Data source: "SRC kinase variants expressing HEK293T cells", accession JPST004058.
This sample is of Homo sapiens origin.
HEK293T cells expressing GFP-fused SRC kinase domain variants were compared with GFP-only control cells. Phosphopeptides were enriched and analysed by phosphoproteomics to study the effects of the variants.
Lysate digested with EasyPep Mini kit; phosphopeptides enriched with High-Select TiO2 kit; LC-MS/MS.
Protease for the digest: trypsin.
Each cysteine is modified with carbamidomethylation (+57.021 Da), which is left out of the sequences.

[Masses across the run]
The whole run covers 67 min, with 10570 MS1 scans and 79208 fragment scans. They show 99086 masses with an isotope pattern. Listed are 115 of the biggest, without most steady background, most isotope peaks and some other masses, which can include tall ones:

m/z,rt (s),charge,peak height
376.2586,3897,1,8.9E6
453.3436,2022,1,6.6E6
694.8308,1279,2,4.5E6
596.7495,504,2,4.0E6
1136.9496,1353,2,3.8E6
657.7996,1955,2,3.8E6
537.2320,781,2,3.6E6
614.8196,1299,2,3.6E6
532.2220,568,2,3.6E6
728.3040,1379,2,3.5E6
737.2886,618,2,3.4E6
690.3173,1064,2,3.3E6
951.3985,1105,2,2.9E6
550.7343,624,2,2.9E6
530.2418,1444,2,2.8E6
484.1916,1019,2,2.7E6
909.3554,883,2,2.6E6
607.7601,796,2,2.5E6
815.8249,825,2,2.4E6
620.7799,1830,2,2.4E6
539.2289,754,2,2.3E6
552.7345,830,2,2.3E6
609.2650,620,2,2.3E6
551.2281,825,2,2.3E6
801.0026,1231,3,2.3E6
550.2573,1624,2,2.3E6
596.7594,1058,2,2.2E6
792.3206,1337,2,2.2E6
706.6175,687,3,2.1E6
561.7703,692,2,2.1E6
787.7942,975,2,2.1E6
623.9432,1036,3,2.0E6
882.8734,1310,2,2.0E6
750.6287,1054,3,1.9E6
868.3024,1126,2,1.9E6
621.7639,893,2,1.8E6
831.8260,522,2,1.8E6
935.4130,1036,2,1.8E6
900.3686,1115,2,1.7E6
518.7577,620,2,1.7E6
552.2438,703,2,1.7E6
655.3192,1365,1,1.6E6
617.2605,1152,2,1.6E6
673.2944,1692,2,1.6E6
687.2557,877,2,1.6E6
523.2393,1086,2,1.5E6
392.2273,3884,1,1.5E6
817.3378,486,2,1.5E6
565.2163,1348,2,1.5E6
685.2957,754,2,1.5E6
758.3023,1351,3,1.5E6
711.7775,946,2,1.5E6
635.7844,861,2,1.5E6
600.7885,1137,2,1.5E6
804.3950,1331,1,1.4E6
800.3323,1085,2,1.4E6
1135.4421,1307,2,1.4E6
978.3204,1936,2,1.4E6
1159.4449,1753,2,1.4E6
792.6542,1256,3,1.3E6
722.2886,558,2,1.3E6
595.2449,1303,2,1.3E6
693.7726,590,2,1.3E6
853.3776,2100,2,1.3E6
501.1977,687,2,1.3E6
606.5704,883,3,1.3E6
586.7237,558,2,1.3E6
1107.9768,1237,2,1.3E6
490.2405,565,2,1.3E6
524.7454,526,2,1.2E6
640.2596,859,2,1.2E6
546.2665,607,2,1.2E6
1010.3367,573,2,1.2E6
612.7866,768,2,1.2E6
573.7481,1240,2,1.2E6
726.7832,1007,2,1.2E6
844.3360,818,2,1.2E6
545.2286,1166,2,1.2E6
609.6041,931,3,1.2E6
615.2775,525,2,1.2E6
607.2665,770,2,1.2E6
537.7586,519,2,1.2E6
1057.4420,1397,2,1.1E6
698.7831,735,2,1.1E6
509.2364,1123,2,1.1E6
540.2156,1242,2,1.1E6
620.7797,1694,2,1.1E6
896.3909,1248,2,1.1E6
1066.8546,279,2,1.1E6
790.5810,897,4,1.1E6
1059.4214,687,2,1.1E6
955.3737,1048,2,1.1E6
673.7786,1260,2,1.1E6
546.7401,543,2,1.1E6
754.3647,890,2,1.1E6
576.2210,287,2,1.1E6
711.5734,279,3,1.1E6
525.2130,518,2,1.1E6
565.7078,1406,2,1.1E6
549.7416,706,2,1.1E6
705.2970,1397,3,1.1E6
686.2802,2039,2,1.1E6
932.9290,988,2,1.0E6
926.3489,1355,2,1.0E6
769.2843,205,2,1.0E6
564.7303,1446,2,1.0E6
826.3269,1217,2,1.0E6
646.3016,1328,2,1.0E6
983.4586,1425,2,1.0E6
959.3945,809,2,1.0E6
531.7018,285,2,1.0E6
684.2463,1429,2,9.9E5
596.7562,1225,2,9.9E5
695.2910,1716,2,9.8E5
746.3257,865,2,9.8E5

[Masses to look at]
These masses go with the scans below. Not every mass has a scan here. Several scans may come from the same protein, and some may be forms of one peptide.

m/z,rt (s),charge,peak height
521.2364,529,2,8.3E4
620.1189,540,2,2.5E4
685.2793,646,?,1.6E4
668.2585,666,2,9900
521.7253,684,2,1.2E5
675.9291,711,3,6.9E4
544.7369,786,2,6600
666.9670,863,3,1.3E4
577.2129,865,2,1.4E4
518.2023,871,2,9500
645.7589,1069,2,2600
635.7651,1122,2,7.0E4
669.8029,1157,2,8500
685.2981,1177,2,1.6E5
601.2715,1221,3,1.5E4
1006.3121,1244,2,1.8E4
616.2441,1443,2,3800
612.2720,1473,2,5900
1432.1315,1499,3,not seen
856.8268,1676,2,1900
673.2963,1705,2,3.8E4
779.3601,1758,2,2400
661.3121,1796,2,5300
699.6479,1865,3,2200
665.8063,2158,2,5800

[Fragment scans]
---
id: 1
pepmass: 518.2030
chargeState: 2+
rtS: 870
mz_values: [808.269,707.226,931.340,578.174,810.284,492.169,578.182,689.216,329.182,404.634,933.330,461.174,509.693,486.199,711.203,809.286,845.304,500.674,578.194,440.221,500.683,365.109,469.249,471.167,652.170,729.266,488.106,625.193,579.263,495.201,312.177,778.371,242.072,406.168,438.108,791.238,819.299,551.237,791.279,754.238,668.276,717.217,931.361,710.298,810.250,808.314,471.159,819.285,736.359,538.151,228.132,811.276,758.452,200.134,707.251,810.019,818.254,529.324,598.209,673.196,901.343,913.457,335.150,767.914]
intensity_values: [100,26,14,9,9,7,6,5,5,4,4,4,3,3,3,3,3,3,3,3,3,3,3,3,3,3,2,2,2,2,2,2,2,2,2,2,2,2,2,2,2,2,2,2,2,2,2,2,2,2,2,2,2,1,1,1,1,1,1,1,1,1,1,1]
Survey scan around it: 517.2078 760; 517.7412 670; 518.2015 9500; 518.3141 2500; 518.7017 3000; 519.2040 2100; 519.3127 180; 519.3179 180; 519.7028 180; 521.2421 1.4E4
Match: NITEY(+79.97)CR
Conf.: 99%
Source protein: ATP-dependent DNA helicase Q1 (RECQL, P46063)
Fragment ions: 808.269 y5; 707.226 y4; 578.182 y3; 689.216 y4-H2O; 329.182 b3; 404.634 y5 2+; 461.174 y6 2+; 509.693 precursor-NH3 2+; 440.221 b4-H2O; 791.238 y5-NH3; 228.132 b2; 335.150 y2

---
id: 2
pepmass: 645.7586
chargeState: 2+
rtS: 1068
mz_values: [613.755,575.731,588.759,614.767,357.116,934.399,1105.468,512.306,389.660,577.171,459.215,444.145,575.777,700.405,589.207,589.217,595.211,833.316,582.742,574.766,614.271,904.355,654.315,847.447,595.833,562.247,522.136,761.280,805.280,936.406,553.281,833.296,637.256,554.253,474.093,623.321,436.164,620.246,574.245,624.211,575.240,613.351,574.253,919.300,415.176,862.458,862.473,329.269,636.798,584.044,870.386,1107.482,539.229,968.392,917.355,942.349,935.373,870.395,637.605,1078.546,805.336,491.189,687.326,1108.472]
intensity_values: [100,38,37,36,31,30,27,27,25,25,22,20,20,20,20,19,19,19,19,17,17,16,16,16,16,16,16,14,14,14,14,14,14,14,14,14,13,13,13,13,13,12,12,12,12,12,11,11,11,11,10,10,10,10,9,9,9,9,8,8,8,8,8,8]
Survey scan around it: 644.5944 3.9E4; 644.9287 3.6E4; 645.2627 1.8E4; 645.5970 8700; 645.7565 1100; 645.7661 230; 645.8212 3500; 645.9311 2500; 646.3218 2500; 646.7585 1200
Match: LY(+79.97)SCLDHM(+15.99)R
Conf.: 90%
Source protein: HBS1-like protein (HBS1L, Q9Y450)
Fragment ions: 613.755 precursor-CH4SO 2+; 357.116 b2; 934.399 y7; 459.215 y3; 444.145 b3; 589.207 y8 2+; 574.245 y4; 415.176 y6-H2O 2+; 870.386 y7-CH4SO; 917.355 y7-NH3; 687.326 y5

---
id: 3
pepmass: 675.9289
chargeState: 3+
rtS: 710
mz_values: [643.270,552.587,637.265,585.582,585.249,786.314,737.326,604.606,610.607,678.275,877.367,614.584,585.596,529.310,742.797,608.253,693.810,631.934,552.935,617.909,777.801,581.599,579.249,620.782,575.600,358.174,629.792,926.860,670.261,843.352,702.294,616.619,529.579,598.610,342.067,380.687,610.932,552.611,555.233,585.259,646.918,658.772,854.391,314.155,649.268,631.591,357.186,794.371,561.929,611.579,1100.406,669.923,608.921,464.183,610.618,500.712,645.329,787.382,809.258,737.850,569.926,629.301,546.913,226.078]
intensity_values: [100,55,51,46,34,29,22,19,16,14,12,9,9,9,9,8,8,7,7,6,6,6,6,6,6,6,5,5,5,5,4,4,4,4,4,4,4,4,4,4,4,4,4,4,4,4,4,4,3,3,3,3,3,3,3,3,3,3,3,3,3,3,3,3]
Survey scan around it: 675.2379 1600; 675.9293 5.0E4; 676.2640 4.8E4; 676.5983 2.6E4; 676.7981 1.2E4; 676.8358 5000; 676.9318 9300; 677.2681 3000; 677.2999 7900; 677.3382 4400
Match: SSS(+79.97)ISEEKGDS(+79.97)DDEKPR
Conf.: 80%
Next best: S(+79.97)SSISEEKGDS(+79.97)DDEKPR (15%); SS(+79.97)SISEEKGDS(+79.97)DDEKPR (5%)
Source protein: Apoptotic chromatin condensation inducer in the nucleus (ACIN1, Q9UKV3)
Fragment ions (top candidate): 643.270 precursor-H3PO4 3+; 786.314 y13 2+; 737.326 y13-H3PO4 2+; 678.275 y11 2+; 877.367 y15-H3PO4 2+; 529.310 y4; 742.797 y12 2+; 693.810 y12-H3PO4 2+; 617.909 y15 3+; 777.801 y13-NH3 2+; 670.261 precursor-NH3 3+; 702.294 b7-H3PO4; 342.067 b3; 646.918 y16 3+; 314.155 y5-NH3 2+; 1100.406 b10; 669.923 precursor-H2O 3+; 500.712 y9-H3PO4 2+; 629.301 y11-H3PO4 2+

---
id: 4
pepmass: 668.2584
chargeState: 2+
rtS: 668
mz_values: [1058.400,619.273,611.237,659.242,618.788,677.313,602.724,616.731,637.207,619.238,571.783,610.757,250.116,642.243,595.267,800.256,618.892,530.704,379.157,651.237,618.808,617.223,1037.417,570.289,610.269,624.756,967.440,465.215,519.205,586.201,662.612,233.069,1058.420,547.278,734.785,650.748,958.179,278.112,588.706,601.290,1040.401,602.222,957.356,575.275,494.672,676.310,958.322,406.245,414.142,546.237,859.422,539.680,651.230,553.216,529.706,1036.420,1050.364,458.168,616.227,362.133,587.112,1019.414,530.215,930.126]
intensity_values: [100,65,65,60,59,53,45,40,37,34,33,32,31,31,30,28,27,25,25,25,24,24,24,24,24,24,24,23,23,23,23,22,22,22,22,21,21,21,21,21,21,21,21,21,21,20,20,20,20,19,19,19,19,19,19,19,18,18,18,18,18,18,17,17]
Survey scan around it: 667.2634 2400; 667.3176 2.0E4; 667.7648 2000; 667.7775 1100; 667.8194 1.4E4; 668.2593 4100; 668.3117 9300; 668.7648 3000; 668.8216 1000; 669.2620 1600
Match: NYTNS(+79.97)PEESSK
Conf.: 85%
Next best: another sequence or form (15%)
Source protein: Protein IMPACT (IMPACT, Q9P2X3)
Fragment ions: 1058.400 y9; 619.273 precursor-H3PO4 2+; 611.237 y10 2+; 659.242 precursor-H2O 2+; 602.724 y10-NH3 2+; 250.116 a2; 379.157 b3; 278.112 b2; 1040.401 y9-H2O; 602.222 y10-H2O 2+; 957.356 y8; 676.310 y6; 529.706 y9 2+; 362.133 b3-NH3

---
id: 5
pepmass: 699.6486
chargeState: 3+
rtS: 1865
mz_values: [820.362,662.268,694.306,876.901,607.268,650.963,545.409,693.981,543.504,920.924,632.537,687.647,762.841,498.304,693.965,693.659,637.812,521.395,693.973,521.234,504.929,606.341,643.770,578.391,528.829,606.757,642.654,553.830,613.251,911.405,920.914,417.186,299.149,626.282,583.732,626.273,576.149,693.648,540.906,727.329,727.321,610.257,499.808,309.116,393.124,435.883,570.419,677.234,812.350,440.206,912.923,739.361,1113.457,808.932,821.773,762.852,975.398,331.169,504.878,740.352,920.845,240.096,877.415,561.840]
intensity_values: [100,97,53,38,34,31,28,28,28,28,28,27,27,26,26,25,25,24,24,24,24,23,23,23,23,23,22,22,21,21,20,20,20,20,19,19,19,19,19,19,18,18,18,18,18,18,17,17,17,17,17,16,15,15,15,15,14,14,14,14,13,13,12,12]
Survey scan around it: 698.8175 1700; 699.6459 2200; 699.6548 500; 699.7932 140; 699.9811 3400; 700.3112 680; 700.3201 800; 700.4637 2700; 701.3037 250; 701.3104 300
Match: EQSLDALQTHY(+79.97)DELQAR
Conf.: 90%
Source protein: Golgin subfamily A member 3 (GOLGA3, Q08378)
Fragment ions: 820.362 y13 2+; 662.268 y10-NH3 2+; 694.306 precursor-NH3 3+ iso1; 876.901 y14 2+; 762.841 y12 2+; 693.973 precursor-NH3 3+; 606.757 y9 2+; 911.405 y15-H2O 2+; 626.282 b6-H2O; 693.648 precursor-H2O 3+; 727.329 y11 2+; 739.361 b7-H2O; 740.352 b7-NH3; 240.096 b2-H2O

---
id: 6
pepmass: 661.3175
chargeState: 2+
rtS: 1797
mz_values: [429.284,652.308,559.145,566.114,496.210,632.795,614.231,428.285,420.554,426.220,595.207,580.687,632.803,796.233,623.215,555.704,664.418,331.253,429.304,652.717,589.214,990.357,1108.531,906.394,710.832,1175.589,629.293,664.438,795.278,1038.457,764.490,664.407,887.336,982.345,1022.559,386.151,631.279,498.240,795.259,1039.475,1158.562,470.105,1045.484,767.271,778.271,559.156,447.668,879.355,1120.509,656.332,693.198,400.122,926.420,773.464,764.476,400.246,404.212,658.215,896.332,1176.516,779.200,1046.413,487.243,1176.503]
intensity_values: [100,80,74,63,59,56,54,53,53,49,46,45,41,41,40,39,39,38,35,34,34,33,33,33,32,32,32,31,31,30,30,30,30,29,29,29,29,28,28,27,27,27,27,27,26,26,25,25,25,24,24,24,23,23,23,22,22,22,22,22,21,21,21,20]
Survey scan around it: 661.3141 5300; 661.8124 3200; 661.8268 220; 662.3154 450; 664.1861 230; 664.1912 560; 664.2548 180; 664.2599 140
Match: GY(+79.97)EEVHVPALK
Conf.: 90%
Source protein: U5 small nuclear ribonucleoprotein 200 kDa helicase (SNRNP200, O75643)
Fragment ions: 652.308 precursor-H2O 2+; 559.145 b4; 428.285 y4; 632.803 y10 2+; 664.418 y6; 795.278 b6; 447.668 b7 2+; 658.215 b5

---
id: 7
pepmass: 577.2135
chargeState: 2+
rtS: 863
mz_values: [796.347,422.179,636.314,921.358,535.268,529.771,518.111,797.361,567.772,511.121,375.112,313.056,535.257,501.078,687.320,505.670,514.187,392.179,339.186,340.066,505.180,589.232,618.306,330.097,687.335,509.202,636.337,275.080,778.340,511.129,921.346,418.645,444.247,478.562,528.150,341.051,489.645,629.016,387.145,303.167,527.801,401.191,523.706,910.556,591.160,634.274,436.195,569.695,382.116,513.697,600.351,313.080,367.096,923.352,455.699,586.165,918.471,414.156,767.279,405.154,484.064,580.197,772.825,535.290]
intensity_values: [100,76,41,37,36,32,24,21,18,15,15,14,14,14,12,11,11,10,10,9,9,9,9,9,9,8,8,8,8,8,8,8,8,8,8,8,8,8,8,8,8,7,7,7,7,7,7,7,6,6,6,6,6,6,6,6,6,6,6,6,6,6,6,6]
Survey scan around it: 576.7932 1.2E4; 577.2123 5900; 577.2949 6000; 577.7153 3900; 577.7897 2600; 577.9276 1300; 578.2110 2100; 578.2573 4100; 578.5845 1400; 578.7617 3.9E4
Match: Y(+79.97)NCTLCSR
Conf.: 99%
Source protein: DNA-directed RNA polymerase I subunit RPA2 (POLR1B, Q9H9Y6)
Fragment ions: 796.347 y6; 422.179 y3; 636.314 y5; 535.268 y4; 518.111 b3; 340.066 b2-H2O; 618.306 y5-H2O; 275.080 int NC; 778.340 y6-H2O; 341.051 b2-NH3; 455.699 y7 2+; 405.154 y3-NH3

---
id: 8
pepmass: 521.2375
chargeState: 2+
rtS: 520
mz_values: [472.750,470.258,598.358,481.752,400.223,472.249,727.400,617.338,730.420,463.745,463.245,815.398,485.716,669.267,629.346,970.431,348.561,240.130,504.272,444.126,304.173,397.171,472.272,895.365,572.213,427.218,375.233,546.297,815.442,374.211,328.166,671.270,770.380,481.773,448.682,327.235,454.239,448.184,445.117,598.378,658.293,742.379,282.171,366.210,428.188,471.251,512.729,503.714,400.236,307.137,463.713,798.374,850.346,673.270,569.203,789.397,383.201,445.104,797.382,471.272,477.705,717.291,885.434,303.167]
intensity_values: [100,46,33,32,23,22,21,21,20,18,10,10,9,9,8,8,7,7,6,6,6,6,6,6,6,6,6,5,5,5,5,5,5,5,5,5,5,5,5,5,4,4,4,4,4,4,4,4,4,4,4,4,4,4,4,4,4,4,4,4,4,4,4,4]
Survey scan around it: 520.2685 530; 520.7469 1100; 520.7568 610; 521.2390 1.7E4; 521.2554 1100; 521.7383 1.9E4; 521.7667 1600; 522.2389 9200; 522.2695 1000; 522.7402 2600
Match: AY(+79.97)EKPPEK
Conf.: 99%
Source protein: Interleukin enhancer-binding factor 2 (ILF2, Q12905)
Fragment ions: 470.258 y4; 598.358 y5; 472.249 precursor-H3PO4 2+; 727.400 y6; 485.716 y7 2+; 669.267 b5; 970.431 y7; 895.365 b7; 572.213 b4; 448.682 b7 2+ iso1; 448.184 b7 2+; 512.729 precursor-NH3 2+

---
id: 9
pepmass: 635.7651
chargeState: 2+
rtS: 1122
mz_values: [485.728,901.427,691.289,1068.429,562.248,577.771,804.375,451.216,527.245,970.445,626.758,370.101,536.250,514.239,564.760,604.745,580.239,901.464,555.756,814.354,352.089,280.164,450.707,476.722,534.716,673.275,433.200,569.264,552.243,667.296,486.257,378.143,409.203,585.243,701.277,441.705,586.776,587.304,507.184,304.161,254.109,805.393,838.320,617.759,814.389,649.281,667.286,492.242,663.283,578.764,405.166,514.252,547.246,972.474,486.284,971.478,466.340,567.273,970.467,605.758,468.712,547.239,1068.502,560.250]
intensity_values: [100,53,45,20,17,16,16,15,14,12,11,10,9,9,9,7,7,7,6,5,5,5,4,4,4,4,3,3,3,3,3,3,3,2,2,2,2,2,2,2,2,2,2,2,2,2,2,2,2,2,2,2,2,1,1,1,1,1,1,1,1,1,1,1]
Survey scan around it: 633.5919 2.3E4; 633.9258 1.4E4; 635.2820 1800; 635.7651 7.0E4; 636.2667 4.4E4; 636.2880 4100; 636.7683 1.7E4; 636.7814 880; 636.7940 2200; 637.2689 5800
Match: TTS(+79.97)PLEEEER
Conf.: 99%
Source protein: Apoptotic chromatin condensation inducer in the nucleus (ACIN1, Q9UKV3)
Fragment ions: 485.728 y8-H3PO4 2+; 901.427 y7; 691.289 y5; 1068.429 y8; 562.248 y4; 804.375 y6; 451.216 y7 2+; 970.445 y8-H3PO4; 626.758 precursor-H2O 2+; 370.101 b3; 536.250 y9-H3PO4 2+; 580.239 b5; 352.089 b3-H2O; 534.716 y8 2+; 673.275 y5-H2O; 433.200 y3; 552.243 a5; 378.143 int S(+79.97)PL; 585.243 y9 2+; 586.776 precursor-H3PO4 2+; 507.184 int S(+79.97)PLE; 304.161 y2; 838.320 b7

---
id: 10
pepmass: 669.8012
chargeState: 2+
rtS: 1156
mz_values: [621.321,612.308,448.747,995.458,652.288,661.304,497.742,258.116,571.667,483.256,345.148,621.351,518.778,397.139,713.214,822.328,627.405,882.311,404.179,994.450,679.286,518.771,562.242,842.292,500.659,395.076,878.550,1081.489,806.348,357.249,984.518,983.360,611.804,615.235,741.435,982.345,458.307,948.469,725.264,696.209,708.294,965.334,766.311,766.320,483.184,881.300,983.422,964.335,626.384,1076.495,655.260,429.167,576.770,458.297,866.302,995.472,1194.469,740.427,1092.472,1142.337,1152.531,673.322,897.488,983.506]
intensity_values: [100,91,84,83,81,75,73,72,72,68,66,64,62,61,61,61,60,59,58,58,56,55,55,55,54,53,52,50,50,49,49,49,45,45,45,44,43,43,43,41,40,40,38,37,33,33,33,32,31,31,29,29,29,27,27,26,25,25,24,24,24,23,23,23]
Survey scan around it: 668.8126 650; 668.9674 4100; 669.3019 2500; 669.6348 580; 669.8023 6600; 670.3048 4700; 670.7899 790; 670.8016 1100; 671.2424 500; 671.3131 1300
Match: GEASSS(+79.97)NPATPIK
Conf.: 60%
Next best: GEASS(+79.97)SNPATPIK (35%)
Source protein: Golgin subfamily A member 3 (GOLGA3, Q08378)
Fragment ions (top candidate): 448.747 y9-H3PO4 2+; 497.742 y9 2+; 713.214 b7; 994.450 y9; 1081.489 y10; 357.249 y3; 615.235 b7-H3PO4; 982.345 b10; 965.334 b10-NH3; 881.300 b9; 964.335 b10-H2O; 626.384 y6; 576.770 y11 2+; 458.297 y4; 740.427 y7; 1152.531 y11; 983.506 y10-H3PO4

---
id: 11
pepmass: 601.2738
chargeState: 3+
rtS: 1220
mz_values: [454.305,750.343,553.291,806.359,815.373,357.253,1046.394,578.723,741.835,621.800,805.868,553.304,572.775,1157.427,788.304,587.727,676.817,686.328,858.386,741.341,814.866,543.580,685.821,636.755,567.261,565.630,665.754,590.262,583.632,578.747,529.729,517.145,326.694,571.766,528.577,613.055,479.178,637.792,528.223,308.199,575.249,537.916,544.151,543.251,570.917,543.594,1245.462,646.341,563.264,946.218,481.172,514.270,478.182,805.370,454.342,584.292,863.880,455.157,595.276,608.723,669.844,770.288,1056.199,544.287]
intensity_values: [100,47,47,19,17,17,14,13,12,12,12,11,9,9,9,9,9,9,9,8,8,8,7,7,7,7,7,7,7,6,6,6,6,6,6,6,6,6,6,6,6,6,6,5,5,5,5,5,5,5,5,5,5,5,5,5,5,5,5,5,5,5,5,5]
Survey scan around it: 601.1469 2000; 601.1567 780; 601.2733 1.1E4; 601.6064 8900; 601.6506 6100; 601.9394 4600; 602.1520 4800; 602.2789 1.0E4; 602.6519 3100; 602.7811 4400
Match: SSQEEVRSY(+79.97)SDPPLK
Conf.: 80%
Next best: SSQEEVRSYS(+79.97)DPPLK (5%)
Source protein: Heterogeneous nuclear ribonucleoprotein F (HNRNPF, P52597)
Fragment ions (top candidate): 454.305 y4; 750.343 y12 2+; 357.253 y3; 741.835 y12-NH3 2+; 676.817 y11-H2O 2+; 686.328 y11 2+ iso1; 741.341 y12-H2O 2+; 685.821 y11 2+; 665.754 b11-H2O 2+; 571.766 y9 2+; 308.199 int PPL; 543.251 y13 3+; 805.370 y13-H2O 2+

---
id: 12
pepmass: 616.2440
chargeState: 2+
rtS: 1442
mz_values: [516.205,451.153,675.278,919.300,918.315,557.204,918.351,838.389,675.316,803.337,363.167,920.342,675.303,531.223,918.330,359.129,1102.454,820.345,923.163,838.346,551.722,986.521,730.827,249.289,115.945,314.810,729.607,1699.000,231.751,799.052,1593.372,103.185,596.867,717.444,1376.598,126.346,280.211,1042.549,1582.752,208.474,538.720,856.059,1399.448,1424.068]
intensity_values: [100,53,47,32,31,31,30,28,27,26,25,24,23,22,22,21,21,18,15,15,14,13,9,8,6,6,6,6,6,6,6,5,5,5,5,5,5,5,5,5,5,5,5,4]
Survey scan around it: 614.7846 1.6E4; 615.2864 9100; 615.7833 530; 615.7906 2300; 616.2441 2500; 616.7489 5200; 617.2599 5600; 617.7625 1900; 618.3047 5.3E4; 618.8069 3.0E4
Match: EAIY(+79.97)SGY(+79.97)IR
Conf.: 95%
Source protein: Structural maintenance of chromosomes flexible hinge domain-containing protein 1 (SMCHD1, A6NHR9)
Fragment ions: 516.205 y7 2+; 451.153 y6-NH3 2+; 675.278 y5; 918.315 y6; 557.204 b4; 531.223 y3; 1102.454 y8; 551.722 y8 2+

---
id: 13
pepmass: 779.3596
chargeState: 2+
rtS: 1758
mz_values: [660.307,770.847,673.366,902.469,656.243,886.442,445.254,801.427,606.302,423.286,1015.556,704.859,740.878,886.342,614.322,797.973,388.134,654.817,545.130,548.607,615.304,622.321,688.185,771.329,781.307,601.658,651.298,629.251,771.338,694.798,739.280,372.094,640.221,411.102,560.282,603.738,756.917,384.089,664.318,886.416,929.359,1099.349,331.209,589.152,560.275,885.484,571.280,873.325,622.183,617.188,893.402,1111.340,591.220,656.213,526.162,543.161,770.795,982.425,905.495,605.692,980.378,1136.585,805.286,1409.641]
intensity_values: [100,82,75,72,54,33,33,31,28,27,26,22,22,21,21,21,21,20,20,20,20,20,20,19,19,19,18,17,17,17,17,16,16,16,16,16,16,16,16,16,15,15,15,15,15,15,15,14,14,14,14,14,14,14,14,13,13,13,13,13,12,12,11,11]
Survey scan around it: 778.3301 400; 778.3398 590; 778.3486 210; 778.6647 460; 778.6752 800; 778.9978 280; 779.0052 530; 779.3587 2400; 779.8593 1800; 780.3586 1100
Match: Y(+79.97)ANNLTQLDNGVR
Conf.: 99%
Source protein: Ubiquitin carboxyl-terminal hydrolase 13 (USP13, Q92995)
Fragment ions: 770.847 precursor-NH3 2+; 673.366 y6; 902.469 y8; 656.243 b5; 445.254 y4; 801.427 y7; 1015.556 y9; 622.321 y11 2+; 739.280 b6-H2O; 411.102 b3-H2O; 331.209 y3; 560.275 y5; 543.161 b4

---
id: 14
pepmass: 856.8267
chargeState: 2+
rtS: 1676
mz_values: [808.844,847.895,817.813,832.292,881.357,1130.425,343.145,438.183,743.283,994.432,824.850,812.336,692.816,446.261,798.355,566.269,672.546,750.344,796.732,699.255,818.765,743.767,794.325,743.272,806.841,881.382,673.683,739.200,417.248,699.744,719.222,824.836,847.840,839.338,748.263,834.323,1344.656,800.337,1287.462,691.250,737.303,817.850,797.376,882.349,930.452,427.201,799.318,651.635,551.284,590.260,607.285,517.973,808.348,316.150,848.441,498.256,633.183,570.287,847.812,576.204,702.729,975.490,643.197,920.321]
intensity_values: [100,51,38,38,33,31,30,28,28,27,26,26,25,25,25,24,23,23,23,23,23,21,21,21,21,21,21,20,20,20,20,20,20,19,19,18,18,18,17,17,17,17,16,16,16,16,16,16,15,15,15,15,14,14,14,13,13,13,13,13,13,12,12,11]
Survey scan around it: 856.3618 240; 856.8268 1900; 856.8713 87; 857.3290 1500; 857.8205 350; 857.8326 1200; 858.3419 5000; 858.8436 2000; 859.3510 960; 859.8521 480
Match: DLSY(+79.97)CLSGM(+15.99)YDHR
Conf.: 95%
Source protein: Heterogeneous nuclear ribonucleoprotein F (HNRNPF, P52597)
Fragment ions: 832.292 b6; 881.357 y7; 994.432 y8; 699.255 y10 2+; 794.325 y6; 737.303 y5; 427.201 y3; 799.318 y12 2+; 590.260 y4; 316.150 b3; 847.812 precursor-H2O 2+

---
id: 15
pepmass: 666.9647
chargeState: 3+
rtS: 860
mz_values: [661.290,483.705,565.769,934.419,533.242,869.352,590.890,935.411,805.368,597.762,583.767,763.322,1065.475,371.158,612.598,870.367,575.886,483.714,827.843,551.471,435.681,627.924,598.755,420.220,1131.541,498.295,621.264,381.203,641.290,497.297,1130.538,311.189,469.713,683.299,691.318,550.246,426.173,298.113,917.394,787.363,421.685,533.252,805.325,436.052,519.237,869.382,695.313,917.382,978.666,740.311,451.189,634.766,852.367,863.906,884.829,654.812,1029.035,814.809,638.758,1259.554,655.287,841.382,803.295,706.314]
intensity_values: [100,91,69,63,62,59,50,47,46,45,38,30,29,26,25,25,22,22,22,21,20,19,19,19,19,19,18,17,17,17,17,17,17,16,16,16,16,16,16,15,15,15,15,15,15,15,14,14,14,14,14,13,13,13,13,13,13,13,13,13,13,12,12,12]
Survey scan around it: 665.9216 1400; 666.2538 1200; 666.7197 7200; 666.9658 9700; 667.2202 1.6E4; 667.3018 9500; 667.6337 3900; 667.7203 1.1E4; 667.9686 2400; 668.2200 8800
Match: RKPDY(+79.97)EPVENTDEAQK
Conf.: 90%
Source protein: ADP-ribosylation factor GTPase-activating protein 3 (ARFGAP3, Q9NP61)
Fragment ions: 661.290 precursor-NH3 3+; 483.705 b7 2+; 565.769 y10 2+; 934.419 y8; 533.242 b8 2+; 869.352 b6; 805.368 y7; 597.762 b9 2+; 1065.475 b8; 1131.541 y10 iso1; 1130.538 y10; 691.318 y6; 426.173 b6-H2O 2+; 787.363 y7-H2O; 917.382 y8-NH3; 740.311 b5

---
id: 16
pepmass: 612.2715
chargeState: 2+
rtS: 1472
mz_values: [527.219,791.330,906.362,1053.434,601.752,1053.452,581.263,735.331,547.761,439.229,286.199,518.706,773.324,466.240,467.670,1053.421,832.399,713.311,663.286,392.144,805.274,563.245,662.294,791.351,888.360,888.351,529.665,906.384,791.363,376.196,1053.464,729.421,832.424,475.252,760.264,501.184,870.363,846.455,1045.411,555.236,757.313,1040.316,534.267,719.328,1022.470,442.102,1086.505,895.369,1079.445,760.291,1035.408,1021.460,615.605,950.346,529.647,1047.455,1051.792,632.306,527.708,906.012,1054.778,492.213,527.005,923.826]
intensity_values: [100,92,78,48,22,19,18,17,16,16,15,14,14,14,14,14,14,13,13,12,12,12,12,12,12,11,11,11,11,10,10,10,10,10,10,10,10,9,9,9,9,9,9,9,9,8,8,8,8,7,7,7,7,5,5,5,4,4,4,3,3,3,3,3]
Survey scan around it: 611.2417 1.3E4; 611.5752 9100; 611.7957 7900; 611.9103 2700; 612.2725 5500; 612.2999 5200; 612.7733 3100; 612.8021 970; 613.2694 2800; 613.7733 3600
Match: GLFDEY(+79.97)GSKK
Conf.: 99%
Source protein: Endoplasmin (HSP90B1, P14625) (or a close relative)
Fragment ions: 527.219 y8 2+; 791.330 y6; 906.362 y7; 1053.434 y8; 518.706 y8-NH3 2+; 773.324 y6-H2O; 392.144 int FDE; 805.274 b6; 662.294 y5; 888.351 y7-H2O; 1035.408 y8-H2O

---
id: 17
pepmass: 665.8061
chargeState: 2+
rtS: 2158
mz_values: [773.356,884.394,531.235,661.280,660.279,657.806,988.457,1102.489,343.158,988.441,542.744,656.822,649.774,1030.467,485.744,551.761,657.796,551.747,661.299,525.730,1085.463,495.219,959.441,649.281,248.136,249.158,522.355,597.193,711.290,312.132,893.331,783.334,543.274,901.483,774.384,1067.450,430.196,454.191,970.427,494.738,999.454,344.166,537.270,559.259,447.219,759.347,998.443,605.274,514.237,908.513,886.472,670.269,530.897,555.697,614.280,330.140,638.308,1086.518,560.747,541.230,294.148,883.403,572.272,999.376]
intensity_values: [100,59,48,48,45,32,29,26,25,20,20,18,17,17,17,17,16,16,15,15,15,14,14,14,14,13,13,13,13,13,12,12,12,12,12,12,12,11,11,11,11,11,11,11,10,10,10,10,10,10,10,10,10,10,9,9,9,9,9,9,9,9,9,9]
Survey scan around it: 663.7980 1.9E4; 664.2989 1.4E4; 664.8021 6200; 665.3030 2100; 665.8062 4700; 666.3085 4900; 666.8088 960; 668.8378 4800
Match: DLNSQLEY(+79.97)LR
Conf.: 99%
Source protein: Structural maintenance of chromosomes flexible hinge domain-containing protein 1 (SMCHD1, A6NHR9)
Fragment ions: 773.356 y5; 884.394 y6-NH3; 531.235 y3; 660.279 y4; 988.457 y7; 1102.489 y8; 343.158 b3; 542.744 y8-H2O 2+; 551.747 y8 2+; 1085.463 y8-NH3; 312.132 int NSQ-H2O; 430.196 b4; 970.427 y7-H2O; 494.738 y7 2+; 330.140 int NSQ; 541.230 b5-NH3; 883.403 y6-H2O

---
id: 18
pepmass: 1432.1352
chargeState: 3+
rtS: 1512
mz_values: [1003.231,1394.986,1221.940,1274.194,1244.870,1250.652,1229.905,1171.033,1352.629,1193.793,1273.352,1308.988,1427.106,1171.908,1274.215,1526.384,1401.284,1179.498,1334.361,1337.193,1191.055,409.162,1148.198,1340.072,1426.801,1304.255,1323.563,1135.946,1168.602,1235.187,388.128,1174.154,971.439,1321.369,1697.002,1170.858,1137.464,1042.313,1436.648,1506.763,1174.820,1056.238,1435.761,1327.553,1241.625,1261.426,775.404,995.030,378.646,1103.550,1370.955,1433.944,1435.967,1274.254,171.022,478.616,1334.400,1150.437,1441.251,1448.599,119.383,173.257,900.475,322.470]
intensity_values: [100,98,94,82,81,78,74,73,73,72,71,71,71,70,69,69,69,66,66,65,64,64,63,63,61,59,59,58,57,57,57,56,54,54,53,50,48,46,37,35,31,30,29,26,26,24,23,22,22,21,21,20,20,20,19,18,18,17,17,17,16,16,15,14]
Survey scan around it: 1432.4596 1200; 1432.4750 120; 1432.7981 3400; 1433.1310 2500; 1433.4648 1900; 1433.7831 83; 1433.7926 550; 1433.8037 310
Match: unidentified

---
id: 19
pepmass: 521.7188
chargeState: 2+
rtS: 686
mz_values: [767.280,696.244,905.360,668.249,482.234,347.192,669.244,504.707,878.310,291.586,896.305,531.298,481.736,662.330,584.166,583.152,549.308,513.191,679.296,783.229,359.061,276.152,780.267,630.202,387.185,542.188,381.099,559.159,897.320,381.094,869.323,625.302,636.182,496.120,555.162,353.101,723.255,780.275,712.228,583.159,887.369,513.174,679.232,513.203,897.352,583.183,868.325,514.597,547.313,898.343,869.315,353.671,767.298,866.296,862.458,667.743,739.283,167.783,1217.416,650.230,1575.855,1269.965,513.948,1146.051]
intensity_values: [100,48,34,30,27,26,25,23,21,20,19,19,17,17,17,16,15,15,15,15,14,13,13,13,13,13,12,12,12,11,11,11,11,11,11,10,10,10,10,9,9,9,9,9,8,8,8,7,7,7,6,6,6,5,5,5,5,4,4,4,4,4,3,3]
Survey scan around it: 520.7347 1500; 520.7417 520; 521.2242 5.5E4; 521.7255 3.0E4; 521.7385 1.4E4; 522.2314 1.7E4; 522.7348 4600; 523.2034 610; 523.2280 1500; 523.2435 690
Match: HY(+79.97)DSIAEK
Conf.: 99%
Source protein: AP-1 complex-associated regulatory protein (AP1AR, Q63HQ0)
Fragment ions: 767.280 b6; 696.244 b5; 905.360 y7; 347.192 y3; 878.310 b7-H2O; 896.305 b7; 662.330 y6; 583.152 b4; 276.152 y2; 387.185 int DSIA; 381.094 b2; 496.120 b3; 353.101 a2; 887.369 y7-H2O; 513.203 precursor-NH3 2+; 547.313 y5

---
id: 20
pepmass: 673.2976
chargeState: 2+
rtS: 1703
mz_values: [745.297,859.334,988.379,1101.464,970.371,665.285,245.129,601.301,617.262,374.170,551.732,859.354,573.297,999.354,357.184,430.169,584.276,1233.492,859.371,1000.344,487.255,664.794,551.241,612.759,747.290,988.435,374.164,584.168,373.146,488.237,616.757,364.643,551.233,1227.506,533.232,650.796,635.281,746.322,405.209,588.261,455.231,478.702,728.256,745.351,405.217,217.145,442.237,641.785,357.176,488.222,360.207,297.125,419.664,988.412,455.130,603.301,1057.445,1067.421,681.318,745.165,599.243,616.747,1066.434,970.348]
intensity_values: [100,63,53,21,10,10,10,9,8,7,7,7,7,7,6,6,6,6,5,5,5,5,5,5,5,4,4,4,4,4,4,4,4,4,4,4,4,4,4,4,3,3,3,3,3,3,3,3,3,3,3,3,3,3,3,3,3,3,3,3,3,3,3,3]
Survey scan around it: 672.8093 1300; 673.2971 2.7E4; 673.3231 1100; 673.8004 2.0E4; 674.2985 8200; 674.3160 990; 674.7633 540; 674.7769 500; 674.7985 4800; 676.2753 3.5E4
Match: LMIENPY(+79.97)ETR
Conf.: 99%
Source protein: Protein unc-119 homolog B (UNC119B, A6NIH7)
Fragment ions: 745.297 y5; 859.334 y6; 988.379 y7; 1101.464 y8; 970.371 y7-H2O; 245.129 b2; 601.301 b5; 430.169 y6 2+; 584.276 b5-NH3; 487.255 b4; 664.794 precursor-NH3 2+; 373.146 y5 2+; 616.757 y9 2+; 364.643 y5-NH3 2+; 551.233 y8 2+; 405.209 y3; 728.256 y5-NH3; 357.176 int IEN; 455.130 int NPY(+79.97); 681.318 b6-NH3

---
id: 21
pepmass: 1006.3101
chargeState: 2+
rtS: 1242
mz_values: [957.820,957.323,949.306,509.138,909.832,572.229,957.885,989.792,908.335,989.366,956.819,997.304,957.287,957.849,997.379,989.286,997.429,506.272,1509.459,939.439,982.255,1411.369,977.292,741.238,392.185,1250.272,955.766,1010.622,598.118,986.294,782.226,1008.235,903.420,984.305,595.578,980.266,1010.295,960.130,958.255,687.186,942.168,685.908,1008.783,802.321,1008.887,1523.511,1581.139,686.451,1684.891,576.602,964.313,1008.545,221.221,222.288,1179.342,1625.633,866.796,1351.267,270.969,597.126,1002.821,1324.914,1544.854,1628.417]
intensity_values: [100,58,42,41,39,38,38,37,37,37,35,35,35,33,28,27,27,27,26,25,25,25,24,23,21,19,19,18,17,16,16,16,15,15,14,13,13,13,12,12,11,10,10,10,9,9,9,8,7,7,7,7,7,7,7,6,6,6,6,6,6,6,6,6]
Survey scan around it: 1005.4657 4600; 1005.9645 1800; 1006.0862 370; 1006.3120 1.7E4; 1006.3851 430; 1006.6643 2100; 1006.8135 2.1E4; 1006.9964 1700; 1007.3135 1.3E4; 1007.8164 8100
Match: none found

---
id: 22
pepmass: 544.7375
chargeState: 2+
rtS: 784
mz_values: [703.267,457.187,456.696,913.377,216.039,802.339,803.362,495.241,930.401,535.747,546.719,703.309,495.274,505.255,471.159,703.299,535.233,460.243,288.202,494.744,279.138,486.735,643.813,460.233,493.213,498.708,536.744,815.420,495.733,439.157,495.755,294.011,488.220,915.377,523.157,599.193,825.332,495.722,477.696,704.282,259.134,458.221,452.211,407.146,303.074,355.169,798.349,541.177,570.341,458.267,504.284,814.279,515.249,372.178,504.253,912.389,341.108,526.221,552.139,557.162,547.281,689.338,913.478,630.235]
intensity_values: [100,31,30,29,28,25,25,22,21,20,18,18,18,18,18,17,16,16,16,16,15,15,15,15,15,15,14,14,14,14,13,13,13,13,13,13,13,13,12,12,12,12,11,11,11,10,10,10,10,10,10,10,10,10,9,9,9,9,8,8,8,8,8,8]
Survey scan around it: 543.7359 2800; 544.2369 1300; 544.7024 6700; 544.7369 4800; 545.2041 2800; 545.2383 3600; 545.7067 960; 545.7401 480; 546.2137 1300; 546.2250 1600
Match: GTQVY(+79.97)SPEK
Conf.: 99%
Source protein: U5 small nuclear ribonucleoprotein 200 kDa helicase (SNRNP200, O75643)
Fragment ions: 703.267 y5; 457.187 y7-NH3 2+; 456.696 y7-H2O 2+; 913.377 y7-NH3; 802.339 y6; 930.401 y7; 460.243 y4; 495.755 precursor-H3PO4 2+; 912.389 y7-H2O; 557.162 int Y(+79.97)SPE

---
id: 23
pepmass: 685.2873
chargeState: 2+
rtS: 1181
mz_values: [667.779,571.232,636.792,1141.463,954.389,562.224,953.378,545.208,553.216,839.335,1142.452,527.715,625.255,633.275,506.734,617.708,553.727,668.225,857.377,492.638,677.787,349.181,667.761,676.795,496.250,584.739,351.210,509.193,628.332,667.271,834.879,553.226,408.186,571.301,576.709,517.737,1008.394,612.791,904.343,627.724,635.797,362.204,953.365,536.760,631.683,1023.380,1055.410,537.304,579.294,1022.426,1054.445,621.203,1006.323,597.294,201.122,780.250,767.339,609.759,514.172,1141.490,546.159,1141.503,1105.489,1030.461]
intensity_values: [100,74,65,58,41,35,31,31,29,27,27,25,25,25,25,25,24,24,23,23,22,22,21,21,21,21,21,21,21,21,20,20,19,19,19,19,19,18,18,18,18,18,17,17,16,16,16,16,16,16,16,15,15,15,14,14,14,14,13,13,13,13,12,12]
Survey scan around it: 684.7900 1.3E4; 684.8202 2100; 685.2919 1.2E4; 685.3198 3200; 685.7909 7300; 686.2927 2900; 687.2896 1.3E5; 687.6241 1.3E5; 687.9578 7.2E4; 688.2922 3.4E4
Match: DISTNY(+79.97)YASQK
Conf.: 70%
Next best: DISTNYY(+79.97)ASQK (25%)
Source protein: Endoplasmin (HSP90B1, P14625)
Fragment ions (top candidate): 571.232 y9 2+; 1141.463 y9; 562.224 y9-H2O 2+; 953.378 y7; 839.335 y6; 527.715 y8 2+; 362.204 y3; 201.122 a2

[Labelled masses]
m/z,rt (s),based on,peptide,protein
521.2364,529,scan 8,AY(+79.97)EKPPEK,ILF2
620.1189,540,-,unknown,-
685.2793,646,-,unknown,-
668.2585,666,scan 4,NYTNS(+79.97)PEESSK,IMPACT
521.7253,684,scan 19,HY(+79.97)DSIAEK,AP1AR
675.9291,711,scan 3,SSS(+79.97)ISEEKGDS(+79.97)DDEKPR (site uncertain),ACIN1
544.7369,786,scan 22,GTQVY(+79.97)SPEK,SNRNP200
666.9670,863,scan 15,RKPDY(+79.97)EPVENTDEAQK,ARFGAP3
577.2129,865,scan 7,Y(+79.97)NCTLCSR,POLR1B
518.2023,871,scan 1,NITEY(+79.97)CR,RECQL
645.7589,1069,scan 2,LY(+79.97)SCLDHM(+15.99)R,HBS1L
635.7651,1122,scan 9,TTS(+79.97)PLEEEER,ACIN1
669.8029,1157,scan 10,GEASSS(+79.97)NPATPIK (site uncertain),GOLGA3
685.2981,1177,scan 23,DISTNY(+79.97)YASQK (site uncertain),HSP90B1
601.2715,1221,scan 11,SSQEEVRSY(+79.97)SDPPLK (site uncertain),HNRNPF
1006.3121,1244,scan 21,unknown,-
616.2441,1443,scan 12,EAIY(+79.97)SGY(+79.97)IR,SMCHD1
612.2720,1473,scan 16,GLFDEY(+79.97)GSKK,HSP90B1 (or a close relative)
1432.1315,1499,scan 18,unknown,-
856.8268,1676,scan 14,DLSY(+79.97)CLSGM(+15.99)YDHR,HNRNPF
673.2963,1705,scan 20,LMIENPY(+79.97)ETR,UNC119B
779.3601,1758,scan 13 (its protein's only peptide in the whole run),Y(+79.97)ANNLTQLDNGVR,USP13 (rests on one peptide)
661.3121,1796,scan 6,GY(+79.97)EEVHVPALK,SNRNP200
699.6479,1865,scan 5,EQSLDALQTHY(+79.97)DELQAR,GOLGA3
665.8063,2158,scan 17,DLNSQLEY(+79.97)LR,SMCHD1

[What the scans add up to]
- Scans 3 and 9: 2 peptides of Apoptotic chromatin condensation inducer in the nucleus (ACIN1, Q9UKV3). These scans cover residues 206-222 and 363-372 of its 1341 residues.
- Scans 5 and 10: 2 peptides of Golgin subfamily A member 3 (GOLGA3, Q08378). These scans cover residues 737-753 and 1387-1399 of its 1498 residues.
- Scans 6 and 22: 2 peptides of U5 small nuclear ribonucleoprotein 200 kDa helicase (SNRNP200, O75643). These scans cover residues 441-451 and 830-838 of its 2136 residues.
- Scans 11 and 14: 2 peptides of Heterogeneous nuclear ribonucleoprotein F (HNRNPF, P52597). These scans cover residues 186-200 and 263-275 of its 415 residues.
- Scans 12 and 17: 2 peptides of Structural maintenance of chromosomes flexible hinge domain-containing protein 1 (SMCHD1, A6NHR9). These scans cover residues 280-288 and 1925-1934 of its 2005 residues.
- Scans 16 and 23: 2 peptides of Endoplasmin (HSP90B1, P14625). These scans cover residues 396-405 and 672-682 of its 803 residues. 1 of the peptides could also come from a close relative.